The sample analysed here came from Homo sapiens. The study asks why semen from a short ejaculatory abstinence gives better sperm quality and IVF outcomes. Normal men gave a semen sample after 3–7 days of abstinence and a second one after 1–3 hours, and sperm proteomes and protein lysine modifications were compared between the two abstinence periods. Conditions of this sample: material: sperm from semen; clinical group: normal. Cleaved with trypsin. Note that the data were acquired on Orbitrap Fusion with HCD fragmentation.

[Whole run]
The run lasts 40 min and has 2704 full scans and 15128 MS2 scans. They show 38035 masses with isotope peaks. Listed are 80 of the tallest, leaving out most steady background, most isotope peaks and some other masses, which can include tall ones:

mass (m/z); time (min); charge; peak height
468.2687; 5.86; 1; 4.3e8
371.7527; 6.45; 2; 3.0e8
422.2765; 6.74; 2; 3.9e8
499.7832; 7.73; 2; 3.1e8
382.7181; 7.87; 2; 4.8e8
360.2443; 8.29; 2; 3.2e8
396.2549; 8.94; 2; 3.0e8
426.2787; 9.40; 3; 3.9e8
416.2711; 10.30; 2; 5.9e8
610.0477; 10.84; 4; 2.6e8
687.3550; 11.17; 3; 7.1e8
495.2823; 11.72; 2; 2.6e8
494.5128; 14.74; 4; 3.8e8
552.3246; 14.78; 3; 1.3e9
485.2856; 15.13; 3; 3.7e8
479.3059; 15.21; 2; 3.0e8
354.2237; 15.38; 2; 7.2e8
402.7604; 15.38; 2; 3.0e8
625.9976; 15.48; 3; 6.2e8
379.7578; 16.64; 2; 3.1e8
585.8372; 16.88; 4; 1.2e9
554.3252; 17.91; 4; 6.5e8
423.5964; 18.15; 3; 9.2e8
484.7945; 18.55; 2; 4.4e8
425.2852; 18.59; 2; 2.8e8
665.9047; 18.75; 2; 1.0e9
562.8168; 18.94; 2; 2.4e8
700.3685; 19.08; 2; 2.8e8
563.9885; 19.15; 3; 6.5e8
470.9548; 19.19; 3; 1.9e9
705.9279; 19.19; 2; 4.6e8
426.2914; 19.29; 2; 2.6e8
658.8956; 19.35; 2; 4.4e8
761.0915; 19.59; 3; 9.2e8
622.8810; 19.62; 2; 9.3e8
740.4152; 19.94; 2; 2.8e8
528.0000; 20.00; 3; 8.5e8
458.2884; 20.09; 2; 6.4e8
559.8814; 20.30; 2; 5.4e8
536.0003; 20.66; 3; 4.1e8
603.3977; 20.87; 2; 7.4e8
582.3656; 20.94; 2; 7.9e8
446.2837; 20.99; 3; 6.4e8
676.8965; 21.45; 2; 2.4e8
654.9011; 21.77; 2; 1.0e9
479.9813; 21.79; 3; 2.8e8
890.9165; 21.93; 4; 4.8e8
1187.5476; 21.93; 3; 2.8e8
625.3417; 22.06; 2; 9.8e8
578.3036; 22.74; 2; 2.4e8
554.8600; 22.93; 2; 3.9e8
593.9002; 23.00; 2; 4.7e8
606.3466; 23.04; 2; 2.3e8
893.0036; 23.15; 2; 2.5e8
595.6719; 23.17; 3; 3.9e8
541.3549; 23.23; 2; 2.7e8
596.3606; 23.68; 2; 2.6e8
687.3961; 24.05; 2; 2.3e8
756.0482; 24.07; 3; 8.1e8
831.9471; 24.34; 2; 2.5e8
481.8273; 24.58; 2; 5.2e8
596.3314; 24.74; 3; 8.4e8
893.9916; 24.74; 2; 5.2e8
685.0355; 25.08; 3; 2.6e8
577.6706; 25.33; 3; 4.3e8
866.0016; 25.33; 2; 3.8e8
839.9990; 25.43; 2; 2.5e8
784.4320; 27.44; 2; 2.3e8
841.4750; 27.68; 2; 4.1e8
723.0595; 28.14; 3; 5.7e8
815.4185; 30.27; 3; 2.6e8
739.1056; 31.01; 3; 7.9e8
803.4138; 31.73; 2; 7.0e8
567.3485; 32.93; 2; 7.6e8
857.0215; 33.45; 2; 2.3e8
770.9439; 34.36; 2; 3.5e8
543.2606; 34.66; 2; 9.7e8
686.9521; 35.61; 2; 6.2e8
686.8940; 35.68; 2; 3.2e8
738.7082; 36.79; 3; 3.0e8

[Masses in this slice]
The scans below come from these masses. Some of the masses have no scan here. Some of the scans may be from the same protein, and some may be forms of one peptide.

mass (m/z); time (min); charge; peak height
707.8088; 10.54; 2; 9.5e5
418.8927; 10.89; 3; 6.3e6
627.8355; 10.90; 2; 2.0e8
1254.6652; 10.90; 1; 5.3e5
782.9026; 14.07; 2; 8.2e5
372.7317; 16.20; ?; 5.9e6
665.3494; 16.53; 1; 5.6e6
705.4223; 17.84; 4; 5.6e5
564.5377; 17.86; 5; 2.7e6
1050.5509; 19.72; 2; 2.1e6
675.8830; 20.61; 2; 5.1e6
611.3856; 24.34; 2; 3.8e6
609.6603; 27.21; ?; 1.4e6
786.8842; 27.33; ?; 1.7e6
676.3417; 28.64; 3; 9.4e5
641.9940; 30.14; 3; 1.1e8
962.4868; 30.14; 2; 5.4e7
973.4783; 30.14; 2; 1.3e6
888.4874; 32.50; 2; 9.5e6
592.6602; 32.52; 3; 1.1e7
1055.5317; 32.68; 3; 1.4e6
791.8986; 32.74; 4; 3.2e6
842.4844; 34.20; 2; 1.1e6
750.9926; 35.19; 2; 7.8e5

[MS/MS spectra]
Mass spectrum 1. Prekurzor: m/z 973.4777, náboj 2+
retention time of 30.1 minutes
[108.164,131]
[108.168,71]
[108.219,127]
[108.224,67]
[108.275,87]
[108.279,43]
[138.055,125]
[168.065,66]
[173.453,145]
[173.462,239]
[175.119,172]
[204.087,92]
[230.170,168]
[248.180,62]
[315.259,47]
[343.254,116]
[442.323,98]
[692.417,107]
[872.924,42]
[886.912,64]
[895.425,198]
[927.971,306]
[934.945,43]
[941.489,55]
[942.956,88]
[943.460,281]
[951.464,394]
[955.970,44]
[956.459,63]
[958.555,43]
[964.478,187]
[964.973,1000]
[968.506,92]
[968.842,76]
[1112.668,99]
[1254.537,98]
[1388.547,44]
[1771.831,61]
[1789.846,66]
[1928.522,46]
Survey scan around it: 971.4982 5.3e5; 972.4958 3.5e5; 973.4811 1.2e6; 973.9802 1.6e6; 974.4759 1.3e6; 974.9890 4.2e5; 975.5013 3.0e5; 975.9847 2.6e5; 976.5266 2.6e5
Peak identities: 175.119 [y1], 230.170 [cleaved tag], 315.259 [a1], 343.254 [b1], 442.323 [b2], 692.417 [b4], 964.478 [precursor-H2O^2], 1254.537 [y10], 1388.547 [y11-NH3], 1771.831 [b13]
Best match: [TMT6plex]-LVVEC[Carbamidomethyl]VMNNVTC[Carbamidomethyl]TR with a sodium ion in place of a proton (+21.982 Da) (unlocalised)
Confidence: 0.40

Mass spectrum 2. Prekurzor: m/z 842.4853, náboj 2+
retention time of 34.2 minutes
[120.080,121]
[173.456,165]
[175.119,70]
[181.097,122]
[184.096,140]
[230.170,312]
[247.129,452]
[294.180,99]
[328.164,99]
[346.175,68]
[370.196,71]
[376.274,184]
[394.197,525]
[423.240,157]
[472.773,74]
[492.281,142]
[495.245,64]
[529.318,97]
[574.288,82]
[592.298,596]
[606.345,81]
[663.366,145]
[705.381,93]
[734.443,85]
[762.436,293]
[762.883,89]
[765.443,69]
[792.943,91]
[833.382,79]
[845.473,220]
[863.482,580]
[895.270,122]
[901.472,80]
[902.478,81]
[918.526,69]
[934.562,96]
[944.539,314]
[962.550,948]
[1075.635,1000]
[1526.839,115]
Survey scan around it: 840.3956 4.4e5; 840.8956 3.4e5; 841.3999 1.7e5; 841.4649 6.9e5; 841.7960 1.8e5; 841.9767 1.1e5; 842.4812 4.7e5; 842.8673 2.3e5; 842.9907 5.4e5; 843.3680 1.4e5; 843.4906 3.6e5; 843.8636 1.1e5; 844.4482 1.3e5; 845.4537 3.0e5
Peak identities: 120.080 [Imm-F], 230.170 [cleaved tag], 376.274 [y1], 529.318 [b3]
Best match: [TMT6plex]-DLALYENLFK[TMT6plex]
Confidence: 0.45

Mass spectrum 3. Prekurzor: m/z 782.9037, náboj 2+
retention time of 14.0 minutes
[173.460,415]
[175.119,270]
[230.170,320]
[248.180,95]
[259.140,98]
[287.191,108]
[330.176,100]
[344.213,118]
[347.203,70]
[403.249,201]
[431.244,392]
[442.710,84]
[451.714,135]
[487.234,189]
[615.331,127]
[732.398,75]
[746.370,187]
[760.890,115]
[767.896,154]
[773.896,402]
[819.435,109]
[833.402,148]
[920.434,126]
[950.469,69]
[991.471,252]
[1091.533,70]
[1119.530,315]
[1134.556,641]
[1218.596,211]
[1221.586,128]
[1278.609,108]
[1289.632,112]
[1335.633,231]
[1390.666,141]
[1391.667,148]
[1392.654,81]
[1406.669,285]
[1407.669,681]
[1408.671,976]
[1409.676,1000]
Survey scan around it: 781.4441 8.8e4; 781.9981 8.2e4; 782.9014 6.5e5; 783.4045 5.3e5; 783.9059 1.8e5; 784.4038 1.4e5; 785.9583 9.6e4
Peak identities: 175.119 [y1], 230.170 [cleaved tag], 259.140 [y2-NH3], 287.191 [b1], 330.176 [y3-NH3], 344.213 [b2], 347.203 [y3], 403.249 [a3], 431.244 [b3], 615.331 [b5], 732.398 [y7], 746.370 [b6], 773.896 [precursor-H2O^2], 819.435 [y8], 833.402 [b7], 920.434 [b8], 950.469 [y9], 991.471 [b9], 1091.533 [a10], 1119.530 [b10], 1134.556 [y11], 1218.596 [b11], 1221.586 [y12], 1278.609 [y13], 1289.632 [b12]
Best match: [TMT6plex]-GGSPSMSSAQVATR
Confidence: 0.99

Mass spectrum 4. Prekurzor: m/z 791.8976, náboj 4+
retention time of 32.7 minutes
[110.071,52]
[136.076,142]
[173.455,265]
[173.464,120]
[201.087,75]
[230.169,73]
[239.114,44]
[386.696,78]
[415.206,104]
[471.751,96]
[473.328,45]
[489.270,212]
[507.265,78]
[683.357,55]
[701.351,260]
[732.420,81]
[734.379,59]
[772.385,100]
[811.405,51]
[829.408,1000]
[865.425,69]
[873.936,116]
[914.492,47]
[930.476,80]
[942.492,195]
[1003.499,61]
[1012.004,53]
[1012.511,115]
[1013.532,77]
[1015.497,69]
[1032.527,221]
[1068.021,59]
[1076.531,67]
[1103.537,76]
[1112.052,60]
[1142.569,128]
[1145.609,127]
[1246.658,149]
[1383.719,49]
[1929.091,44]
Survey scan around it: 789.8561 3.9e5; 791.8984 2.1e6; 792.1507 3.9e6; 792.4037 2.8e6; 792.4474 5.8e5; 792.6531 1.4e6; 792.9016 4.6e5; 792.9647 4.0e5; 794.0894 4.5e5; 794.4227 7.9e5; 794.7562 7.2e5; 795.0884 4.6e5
Peak identities: 110.071 [Imm-H], 136.076 [Imm-Y], 201.087 [internal-AE], 230.169 [cleaved tag], 239.114 [internal-TH], 489.270 [b3], 683.357 [y10-H2O^2], 701.351 [b5], 732.420 [y4], 734.379 [y11-NH3^2], 772.385 [b6], 811.405 [b7-H2O], 829.408 [b7], 865.425 [y13-NH3^2], 873.936 [y13^2], 914.492 [a8], 930.476 [y14^2], 942.492 [b8], 1003.499 [y15-NH3^2], 1012.004 [y15^2], 1012.511 [y15^2 iso1], 1013.532 [b9], 1015.497 [y7-NH3], 1032.527 [y7], 1068.021 [y16-NH3^2], 1076.531 [y16^2], 1103.537 [y17-NH3^2], 1112.052 [y17^2], 1142.569 [b10], 1145.609 [y8], 1246.658 [y9], 1383.719 [y10]
Best match: [TMT6plex]-MGAPDAGLAEYLFDTHTLGNENK[TMT6plex]QN
Confidence: 0.99

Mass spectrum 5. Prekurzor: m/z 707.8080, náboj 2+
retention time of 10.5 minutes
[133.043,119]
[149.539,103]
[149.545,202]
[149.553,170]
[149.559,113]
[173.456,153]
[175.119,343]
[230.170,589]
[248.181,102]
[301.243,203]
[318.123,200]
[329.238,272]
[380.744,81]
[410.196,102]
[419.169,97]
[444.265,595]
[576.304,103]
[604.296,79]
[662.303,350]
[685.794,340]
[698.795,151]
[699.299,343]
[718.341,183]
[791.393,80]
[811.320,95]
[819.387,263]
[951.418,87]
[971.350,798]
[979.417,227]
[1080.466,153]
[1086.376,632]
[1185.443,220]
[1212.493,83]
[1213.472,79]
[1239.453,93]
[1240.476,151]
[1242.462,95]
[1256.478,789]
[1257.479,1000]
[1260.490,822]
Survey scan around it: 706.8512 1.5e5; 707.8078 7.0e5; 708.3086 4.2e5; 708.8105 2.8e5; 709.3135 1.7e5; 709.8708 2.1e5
Peak identities: 133.043 [Imm-C(cam)], 175.119 [y1], 230.170 [cleaved tag], 301.243 [a1], 318.123 [y2-NH3], 329.238 [b1], 419.169 [y3-NH3], 444.265 [b2], 576.304 [a3], 604.296 [b3], 698.795 [precursor-H2O^2], 699.299 [precursor-NH3^2], 718.341 [b4], 791.393 [a5], 811.320 [y6], 819.387 [b5], 951.418 [a6], 971.350 [y7], 979.417 [b6], 1080.466 [b7], 1086.376 [y8]
Best match: [TMT6plex]-VDC[Carbamidomethyl]NTC[Carbamidomethyl]TC[Carbamidomethyl]R
Confidence: 0.99

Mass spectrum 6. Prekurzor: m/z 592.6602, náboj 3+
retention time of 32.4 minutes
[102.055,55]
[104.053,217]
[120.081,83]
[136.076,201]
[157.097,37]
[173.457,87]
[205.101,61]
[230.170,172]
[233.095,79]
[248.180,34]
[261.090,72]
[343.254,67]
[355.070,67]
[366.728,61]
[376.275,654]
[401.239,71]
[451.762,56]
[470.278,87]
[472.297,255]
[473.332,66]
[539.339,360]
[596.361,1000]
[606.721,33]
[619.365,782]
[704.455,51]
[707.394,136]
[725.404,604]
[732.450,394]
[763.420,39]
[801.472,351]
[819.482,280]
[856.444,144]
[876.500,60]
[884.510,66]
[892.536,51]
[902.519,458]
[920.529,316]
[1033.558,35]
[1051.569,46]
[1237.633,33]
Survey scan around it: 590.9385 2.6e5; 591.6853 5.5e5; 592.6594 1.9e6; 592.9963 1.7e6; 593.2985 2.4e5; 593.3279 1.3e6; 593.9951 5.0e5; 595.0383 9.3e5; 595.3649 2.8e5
Peak identities: 102.055 [Imm-E], 104.053 [Imm-M], 120.081 [Imm-F], 136.076 [Imm-Y], 205.101 [internal-TM-CO], 230.170 [cleaved tag], 233.095 [internal-TM], 261.090 [internal-ME], 343.254 [b1], 376.275 [y1], 472.297 [b2], 539.339 [y2], 596.361 [y3], 619.365 [b3], 704.455 [a4], 707.394 [y4-H2O], 725.404 [y4], 732.450 [b4], 801.472 [b5-H2O], 819.482 [b5], 856.444 [y5], 892.536 [a6], 902.519 [b6-H2O], 920.529 [b6], 1033.558 [b7-H2O], 1051.569 [b7], 1237.633 [b9]
Best match: [TMT6plex]-IEFISTMEGYK[TMT6plex]
Confidence: 0.99

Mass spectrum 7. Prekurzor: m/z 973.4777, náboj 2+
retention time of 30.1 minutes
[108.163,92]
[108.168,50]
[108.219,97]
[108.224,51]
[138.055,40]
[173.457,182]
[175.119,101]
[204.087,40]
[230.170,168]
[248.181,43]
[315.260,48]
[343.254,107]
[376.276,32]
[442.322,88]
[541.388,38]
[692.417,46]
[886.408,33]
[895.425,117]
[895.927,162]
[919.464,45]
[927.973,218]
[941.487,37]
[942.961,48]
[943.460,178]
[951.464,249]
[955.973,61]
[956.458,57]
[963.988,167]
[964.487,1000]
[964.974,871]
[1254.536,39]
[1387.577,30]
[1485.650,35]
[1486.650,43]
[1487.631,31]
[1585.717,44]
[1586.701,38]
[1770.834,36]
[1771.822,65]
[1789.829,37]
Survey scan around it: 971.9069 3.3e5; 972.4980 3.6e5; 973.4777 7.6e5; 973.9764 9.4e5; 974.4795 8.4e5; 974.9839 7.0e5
Peak identities: 175.119 [y1], 230.170 [cleaved tag], 315.260 [a1], 343.254 [b1], 442.322 [b2], 541.388 [b3], 692.417 [b4], 964.974 [precursor-NH3^2], 1254.536 [y10], 1771.822 [b13]
Best match: [TMT6plex]-LVVEC[Carbamidomethyl]VMNNVTC[Carbamidomethyl]TR + a sodium ion in place of a proton (+21.982 Da) (site open)
Confidence: 0.40

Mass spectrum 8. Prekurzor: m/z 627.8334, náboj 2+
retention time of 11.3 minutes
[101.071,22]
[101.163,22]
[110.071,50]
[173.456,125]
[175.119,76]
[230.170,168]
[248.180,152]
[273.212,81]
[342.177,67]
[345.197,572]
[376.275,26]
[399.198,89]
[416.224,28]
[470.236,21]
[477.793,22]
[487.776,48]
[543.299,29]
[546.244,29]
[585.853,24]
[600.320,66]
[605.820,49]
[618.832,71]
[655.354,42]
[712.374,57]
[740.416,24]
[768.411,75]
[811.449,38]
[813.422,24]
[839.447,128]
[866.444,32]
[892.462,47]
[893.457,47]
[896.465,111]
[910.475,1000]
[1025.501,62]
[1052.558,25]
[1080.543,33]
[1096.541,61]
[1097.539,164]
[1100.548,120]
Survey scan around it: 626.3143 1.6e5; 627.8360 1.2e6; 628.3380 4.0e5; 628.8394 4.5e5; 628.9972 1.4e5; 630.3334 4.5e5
Peak identities: 175.119 [y1], 230.170 [cleaved tag], 342.177 [y3-NH3], 345.197 [b1], 399.198 [y4-NH3], 416.224 [y4], 470.236 [y5-NH3], 543.299 [b3], 600.320 [b4], 618.832 [precursor-H2O^2], 655.354 [y7], 712.374 [y8], 740.416 [a6], 768.411 [b6], 811.449 [a7], 813.422 [y9], 839.447 [b7], 892.462 [y10-H2O], 893.457 [y10-NH3], 896.465 [b8], 910.475 [y10], 1052.558 [a10], 1080.543 [b10]
Best match: [TMT6plex]-DPTGPAAGPSR
Confidence: 0.99

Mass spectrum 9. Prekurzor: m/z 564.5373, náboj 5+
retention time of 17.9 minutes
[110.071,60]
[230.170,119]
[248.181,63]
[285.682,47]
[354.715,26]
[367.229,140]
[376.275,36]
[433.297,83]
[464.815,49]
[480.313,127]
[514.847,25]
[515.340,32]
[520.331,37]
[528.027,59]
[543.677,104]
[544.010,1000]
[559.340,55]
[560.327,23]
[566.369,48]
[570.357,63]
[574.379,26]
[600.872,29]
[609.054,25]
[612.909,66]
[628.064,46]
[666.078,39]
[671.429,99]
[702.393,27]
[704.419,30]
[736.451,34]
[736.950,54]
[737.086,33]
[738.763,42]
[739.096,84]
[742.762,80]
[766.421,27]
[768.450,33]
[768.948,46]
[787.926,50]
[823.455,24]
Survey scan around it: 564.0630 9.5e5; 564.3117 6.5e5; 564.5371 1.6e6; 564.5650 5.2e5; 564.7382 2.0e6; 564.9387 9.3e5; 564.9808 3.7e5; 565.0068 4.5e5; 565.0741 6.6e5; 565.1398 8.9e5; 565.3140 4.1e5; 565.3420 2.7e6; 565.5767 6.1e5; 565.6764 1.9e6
Peak identities: 110.071 [Imm-H], 230.170 [cleaved tag], 354.715 [b4^2], 367.229 [b1], 376.275 [y1], 480.313 [b2], 514.847 [y5^2], 528.027 [y8^3], 566.369 [y9^3], 574.379 [y3], 609.054 [y10^3], 612.909 [y7^2], 628.064 [y11^3], 666.078 [y12^3], 671.429 [y4], 704.419 [y13^3], 742.762 [y14^3], 823.455 [b5]
Best match: [TMT6plex]-HLLDDNGQDK[TMT6plex]PVK[TMT6plex]PPTK[TMT6plex]
Confidence: 0.99

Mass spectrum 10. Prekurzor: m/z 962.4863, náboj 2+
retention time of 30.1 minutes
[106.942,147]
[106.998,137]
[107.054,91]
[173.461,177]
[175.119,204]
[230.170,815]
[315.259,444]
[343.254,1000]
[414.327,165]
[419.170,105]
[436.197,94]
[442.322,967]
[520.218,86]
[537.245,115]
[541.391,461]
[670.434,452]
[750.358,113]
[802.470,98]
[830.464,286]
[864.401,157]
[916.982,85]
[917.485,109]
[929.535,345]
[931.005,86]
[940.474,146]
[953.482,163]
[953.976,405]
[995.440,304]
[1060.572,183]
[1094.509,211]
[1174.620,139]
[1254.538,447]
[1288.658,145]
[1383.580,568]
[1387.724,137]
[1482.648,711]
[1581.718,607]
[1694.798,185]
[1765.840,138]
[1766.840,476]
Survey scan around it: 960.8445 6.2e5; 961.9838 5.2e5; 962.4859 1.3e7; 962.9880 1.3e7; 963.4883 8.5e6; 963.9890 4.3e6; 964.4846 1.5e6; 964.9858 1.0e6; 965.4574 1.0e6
Peak identities: 175.119 [y1], 230.170 [cleaved tag], 315.259 [a1], 343.254 [b1], 414.327 [a2], 419.170 [y3-NH3], 436.197 [y3], 442.322 [b2], 520.218 [y4-NH3], 537.245 [y4], 541.391 [b3], 670.434 [b4], 750.358 [y6], 802.470 [a5], 830.464 [b5], 864.401 [y7], 929.535 [b6], 953.482 [precursor-H2O^2], 953.976 [precursor-NH3^2], 995.440 [y8], 1060.572 [b7], 1094.509 [y9], 1174.620 [b8], 1254.538 [y10], 1288.658 [b9], 1383.580 [y11], 1387.724 [b10], 1482.648 [y12], 1581.718 [y13]
Best match: [TMT6plex]-LVVEC[Carbamidomethyl]VMNNVTC[Carbamidomethyl]TR
Confidence: 0.99

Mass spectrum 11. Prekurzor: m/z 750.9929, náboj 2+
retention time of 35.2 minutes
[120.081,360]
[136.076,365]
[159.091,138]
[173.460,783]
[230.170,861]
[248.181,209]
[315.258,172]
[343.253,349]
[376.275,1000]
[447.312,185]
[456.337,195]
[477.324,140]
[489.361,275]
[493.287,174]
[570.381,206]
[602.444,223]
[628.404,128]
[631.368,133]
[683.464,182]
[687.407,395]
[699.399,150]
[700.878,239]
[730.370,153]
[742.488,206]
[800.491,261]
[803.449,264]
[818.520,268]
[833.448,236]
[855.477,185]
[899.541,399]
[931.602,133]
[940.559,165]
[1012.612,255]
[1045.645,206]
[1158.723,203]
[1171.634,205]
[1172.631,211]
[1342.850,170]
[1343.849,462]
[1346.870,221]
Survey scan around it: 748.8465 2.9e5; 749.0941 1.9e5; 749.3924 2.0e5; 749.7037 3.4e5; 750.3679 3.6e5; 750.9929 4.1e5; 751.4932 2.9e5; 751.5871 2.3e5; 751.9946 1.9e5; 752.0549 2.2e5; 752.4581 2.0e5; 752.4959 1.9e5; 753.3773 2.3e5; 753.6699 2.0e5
Peak identities: 230.170 [cleaved tag], 315.258 [a1], 343.253 [b1], 376.275 [y1], 456.337 [b2], 489.361 [y2], 570.381 [b3], 602.444 [y3], 683.464 [b4], 818.520 [y5], 899.541 [b6], 931.602 [y6], 1012.612 [b7], 1045.645 [y7], 1158.723 [y8]
Best match: [TMT6plex]-LINLTDILK[TMT6plex]
Confidence: 0.99

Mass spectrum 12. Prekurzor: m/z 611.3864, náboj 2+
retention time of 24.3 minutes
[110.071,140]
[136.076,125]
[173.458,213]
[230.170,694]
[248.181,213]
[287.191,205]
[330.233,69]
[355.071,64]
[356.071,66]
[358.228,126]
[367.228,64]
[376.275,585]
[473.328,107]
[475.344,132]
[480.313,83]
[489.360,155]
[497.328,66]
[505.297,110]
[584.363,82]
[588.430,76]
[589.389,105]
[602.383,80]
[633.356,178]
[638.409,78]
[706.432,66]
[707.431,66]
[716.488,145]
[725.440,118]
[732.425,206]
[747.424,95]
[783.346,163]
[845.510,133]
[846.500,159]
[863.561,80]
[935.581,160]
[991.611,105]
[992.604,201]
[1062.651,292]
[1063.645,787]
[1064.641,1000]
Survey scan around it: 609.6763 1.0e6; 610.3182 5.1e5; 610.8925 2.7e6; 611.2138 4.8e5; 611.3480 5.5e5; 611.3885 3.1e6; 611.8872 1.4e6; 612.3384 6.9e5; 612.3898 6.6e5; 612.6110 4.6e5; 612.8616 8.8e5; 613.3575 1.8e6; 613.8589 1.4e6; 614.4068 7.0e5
Peak identities: 136.076 [Imm-Y], 230.170 [cleaved tag], 287.191 [b1], 376.275 [y1], 475.344 [y2], 497.328 [b3], 584.363 [b4], 602.383 [precursor-H2O^2], 638.409 [y3], 707.431 [y4-H2O], 725.440 [y4], 747.424 [b5], 846.500 [b6], 935.581 [y6]
Best match: [TMT6plex]-GPLSYVK[TMT6plex]
Confidence: 0.99

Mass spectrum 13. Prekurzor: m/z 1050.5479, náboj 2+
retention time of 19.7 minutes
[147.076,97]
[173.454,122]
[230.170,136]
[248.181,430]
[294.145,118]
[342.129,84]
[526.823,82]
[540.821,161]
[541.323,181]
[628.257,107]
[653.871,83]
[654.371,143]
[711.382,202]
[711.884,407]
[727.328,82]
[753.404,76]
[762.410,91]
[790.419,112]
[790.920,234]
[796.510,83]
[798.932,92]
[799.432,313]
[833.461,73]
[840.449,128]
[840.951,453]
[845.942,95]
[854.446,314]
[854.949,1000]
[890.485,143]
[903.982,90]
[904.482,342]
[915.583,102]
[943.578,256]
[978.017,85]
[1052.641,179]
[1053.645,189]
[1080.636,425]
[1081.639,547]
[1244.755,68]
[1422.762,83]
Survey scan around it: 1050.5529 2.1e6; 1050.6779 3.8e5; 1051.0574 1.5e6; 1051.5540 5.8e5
Peak identities: -
Best match: none found

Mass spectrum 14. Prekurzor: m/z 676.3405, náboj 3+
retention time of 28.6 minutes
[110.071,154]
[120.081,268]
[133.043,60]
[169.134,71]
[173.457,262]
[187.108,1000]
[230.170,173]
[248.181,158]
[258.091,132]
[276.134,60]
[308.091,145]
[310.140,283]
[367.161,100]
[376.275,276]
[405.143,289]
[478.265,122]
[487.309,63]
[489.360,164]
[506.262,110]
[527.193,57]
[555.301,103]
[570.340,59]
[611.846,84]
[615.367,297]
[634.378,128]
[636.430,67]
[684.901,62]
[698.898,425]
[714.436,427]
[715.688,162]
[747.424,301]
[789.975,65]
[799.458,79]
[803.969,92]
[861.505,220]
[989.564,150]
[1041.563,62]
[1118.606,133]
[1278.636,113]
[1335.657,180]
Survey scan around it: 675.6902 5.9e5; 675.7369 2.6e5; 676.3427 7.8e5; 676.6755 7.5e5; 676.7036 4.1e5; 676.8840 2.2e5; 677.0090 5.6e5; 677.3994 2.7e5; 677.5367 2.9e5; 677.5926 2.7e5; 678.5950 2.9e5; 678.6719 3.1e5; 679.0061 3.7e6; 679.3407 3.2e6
Peak identities: 120.081 [Imm-F], 133.043 [Imm-C(cam)], 187.108 [y2], 230.170 [cleaved tag], 310.140 [internal-PPD], 367.161 [internal-GPPD], 487.309 [b3], 506.262 [internal-PPDPV], 615.367 [b4], 714.436 [b5], 861.505 [b6], 989.564 [b7], 1118.606 [b8], 1278.636 [b9], 1335.657 [b10]
Best match: [TMT6plex]-VSAQVFQEC[Carbamidomethyl]GPPDPVPA
Confidence: 0.99

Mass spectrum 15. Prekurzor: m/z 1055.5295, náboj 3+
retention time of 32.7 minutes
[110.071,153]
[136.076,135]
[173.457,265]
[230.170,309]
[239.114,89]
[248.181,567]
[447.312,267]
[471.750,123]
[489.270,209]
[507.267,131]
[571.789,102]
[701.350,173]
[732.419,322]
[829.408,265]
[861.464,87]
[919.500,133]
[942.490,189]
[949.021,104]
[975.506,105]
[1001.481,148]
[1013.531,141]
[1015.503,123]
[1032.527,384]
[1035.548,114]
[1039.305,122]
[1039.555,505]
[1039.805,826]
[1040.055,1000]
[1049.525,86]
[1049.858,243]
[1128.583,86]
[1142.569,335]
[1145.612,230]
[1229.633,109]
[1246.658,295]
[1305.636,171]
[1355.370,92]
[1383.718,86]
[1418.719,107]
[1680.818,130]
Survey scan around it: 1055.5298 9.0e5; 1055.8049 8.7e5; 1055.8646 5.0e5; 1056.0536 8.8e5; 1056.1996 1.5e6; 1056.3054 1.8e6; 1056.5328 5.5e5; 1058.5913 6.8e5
The same neutral mass as scan 4, in a different charge state and at about the same time. Shared peaks include that scan's b8, b9, b10, y4, y7, y8, y9 and y10.
Peak identities: 110.071 [Imm-H], 136.076 [Imm-Y], 230.170 [cleaved tag], 239.114 [internal-TH], 489.270 [b3], 701.350 [b5], 732.419 [y4], 829.408 [b7], 861.464 [y5], 942.490 [b8], 975.506 [y6], 1001.481 [b17-H2O^2], 1013.531 [b9], 1015.503 [y7-NH3], 1032.527 [y7], 1049.525 [precursor-H2O^3], 1049.858 [precursor-NH3^3], 1128.583 [y8-NH3], 1142.569 [b10], 1145.612 [y8], 1229.633 [y9-NH3], 1246.658 [y9], 1305.636 [b11], 1383.718 [y10], 1418.719 [b12], 1680.818 [b14]
Best match: [TMT6plex]-MGAPDAGLAEYLFDTHTLGNENK[TMT6plex]QN
Confidence: 0.99

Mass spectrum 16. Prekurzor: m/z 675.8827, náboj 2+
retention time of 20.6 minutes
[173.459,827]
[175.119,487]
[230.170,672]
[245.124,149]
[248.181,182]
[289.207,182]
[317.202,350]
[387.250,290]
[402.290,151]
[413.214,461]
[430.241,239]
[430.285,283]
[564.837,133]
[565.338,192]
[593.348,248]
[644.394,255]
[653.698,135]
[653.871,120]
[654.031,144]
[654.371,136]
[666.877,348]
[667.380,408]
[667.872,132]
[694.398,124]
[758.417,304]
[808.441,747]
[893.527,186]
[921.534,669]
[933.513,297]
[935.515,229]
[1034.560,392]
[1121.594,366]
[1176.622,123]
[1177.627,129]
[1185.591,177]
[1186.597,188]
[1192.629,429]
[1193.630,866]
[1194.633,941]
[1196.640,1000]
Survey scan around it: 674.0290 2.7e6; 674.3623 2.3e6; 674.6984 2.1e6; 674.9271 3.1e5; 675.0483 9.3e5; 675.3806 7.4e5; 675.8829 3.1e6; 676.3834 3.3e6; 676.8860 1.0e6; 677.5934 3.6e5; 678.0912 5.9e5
Peak identities: 175.119 [y1], 230.170 [cleaved tag], 245.124 [y2-NH3], 289.207 [a1], 317.202 [b1], 402.290 [a2], 413.214 [y4-NH3], 430.241 [y4], 430.285 [b2], 593.348 [b3], 666.877 [precursor-H2O^2], 667.380 [precursor-H2O^2 iso1], 694.398 [b4], 758.417 [y7], 808.441 [b5], 893.527 [a6], 921.534 [b6], 1034.560 [y9]
Best match: [TMT6plex]-SLYTNLPASR
Confidence: 0.99

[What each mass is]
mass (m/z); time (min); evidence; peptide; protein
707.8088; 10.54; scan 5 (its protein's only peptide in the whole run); [TMT6plex]-VDC[Carbamidomethyl]NTC[Carbamidomethyl]TC[Carbamidomethyl]R; MUC5B (rests on one peptide)
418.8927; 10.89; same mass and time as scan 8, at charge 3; [TMT6plex]-DPTGPAAGPSR; FTMT
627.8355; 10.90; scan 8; [TMT6plex]-DPTGPAAGPSR; FTMT
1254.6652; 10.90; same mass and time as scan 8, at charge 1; [TMT6plex]-DPTGPAAGPSR; FTMT
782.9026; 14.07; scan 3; [TMT6plex]-GGSPSMSSAQVATR; CCDC116
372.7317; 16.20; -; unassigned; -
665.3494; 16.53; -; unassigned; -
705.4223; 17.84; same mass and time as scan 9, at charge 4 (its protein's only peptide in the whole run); [TMT6plex]-HLLDDNGQDK[TMT6plex]PVK[TMT6plex]PPTK[TMT6plex]; CAST (rests on one peptide)
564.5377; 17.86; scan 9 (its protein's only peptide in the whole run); [TMT6plex]-HLLDDNGQDK[TMT6plex]PVK[TMT6plex]PPTK[TMT6plex]; CAST (rests on one peptide)
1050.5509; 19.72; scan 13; unassigned; -
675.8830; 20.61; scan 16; [TMT6plex]-SLYTNLPASR; CCDC116
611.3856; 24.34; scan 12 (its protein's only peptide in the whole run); [TMT6plex]-GPLSYVK[TMT6plex]; SC5D (rests on one peptide)
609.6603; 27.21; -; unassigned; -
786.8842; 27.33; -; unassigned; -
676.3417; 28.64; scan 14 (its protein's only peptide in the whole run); [TMT6plex]-VSAQVFQEC[Carbamidomethyl]GPPDPVPA; GPC2 (rests on one peptide)
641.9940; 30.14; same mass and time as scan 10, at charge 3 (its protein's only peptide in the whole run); [TMT6plex]-LVVEC[Carbamidomethyl]VMNNVTC[Carbamidomethyl]TR; FABP5 (rests on one peptide)
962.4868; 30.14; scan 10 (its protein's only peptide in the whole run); [TMT6plex]-LVVEC[Carbamidomethyl]VMNNVTC[Carbamidomethyl]TR; FABP5 (rests on one peptide)
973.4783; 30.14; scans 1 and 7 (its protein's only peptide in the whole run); [TMT6plex]-LVVEC[Carbamidomethyl]VMNNVTC[Carbamidomethyl]TR, carrying a sodium ion in place of a proton (+21.982 Da) at an undetermined site (only a guess); FABP5, if the peptide is right (rests on one peptide)
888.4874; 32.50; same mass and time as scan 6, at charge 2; [TMT6plex]-IEFISTMEGYK[TMT6plex]; GGH
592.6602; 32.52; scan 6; [TMT6plex]-IEFISTMEGYK[TMT6plex]; GGH
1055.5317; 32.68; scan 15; [TMT6plex]-MGAPDAGLAEYLFDTHTLGNENK[TMT6plex]QN; FTMT
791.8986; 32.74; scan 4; [TMT6plex]-MGAPDAGLAEYLFDTHTLGNENK[TMT6plex]QN; FTMT
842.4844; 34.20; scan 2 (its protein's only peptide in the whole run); [TMT6plex]-DLALYENLFK[TMT6plex] (only a guess); AFG2B, if the peptide is right (rests on one peptide)
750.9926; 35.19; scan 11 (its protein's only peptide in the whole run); [TMT6plex]-LINLTDILK[TMT6plex]; PIK3CA (rests on one peptide)

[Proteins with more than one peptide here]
- Scans 3 and 16: 2 peptides of Coiled-coil domain-containing protein 116 (CCDC116, Q8IYX3). These scans cover residues 384-397 and 545-554 of its 613 residues.
- Scans 4, 8 and 15: 2 peptides of Ferritin, mitochondrial (FTMT, Q8N4E7). These scans cover residues 57-67 and 218-242 of its 242 residues.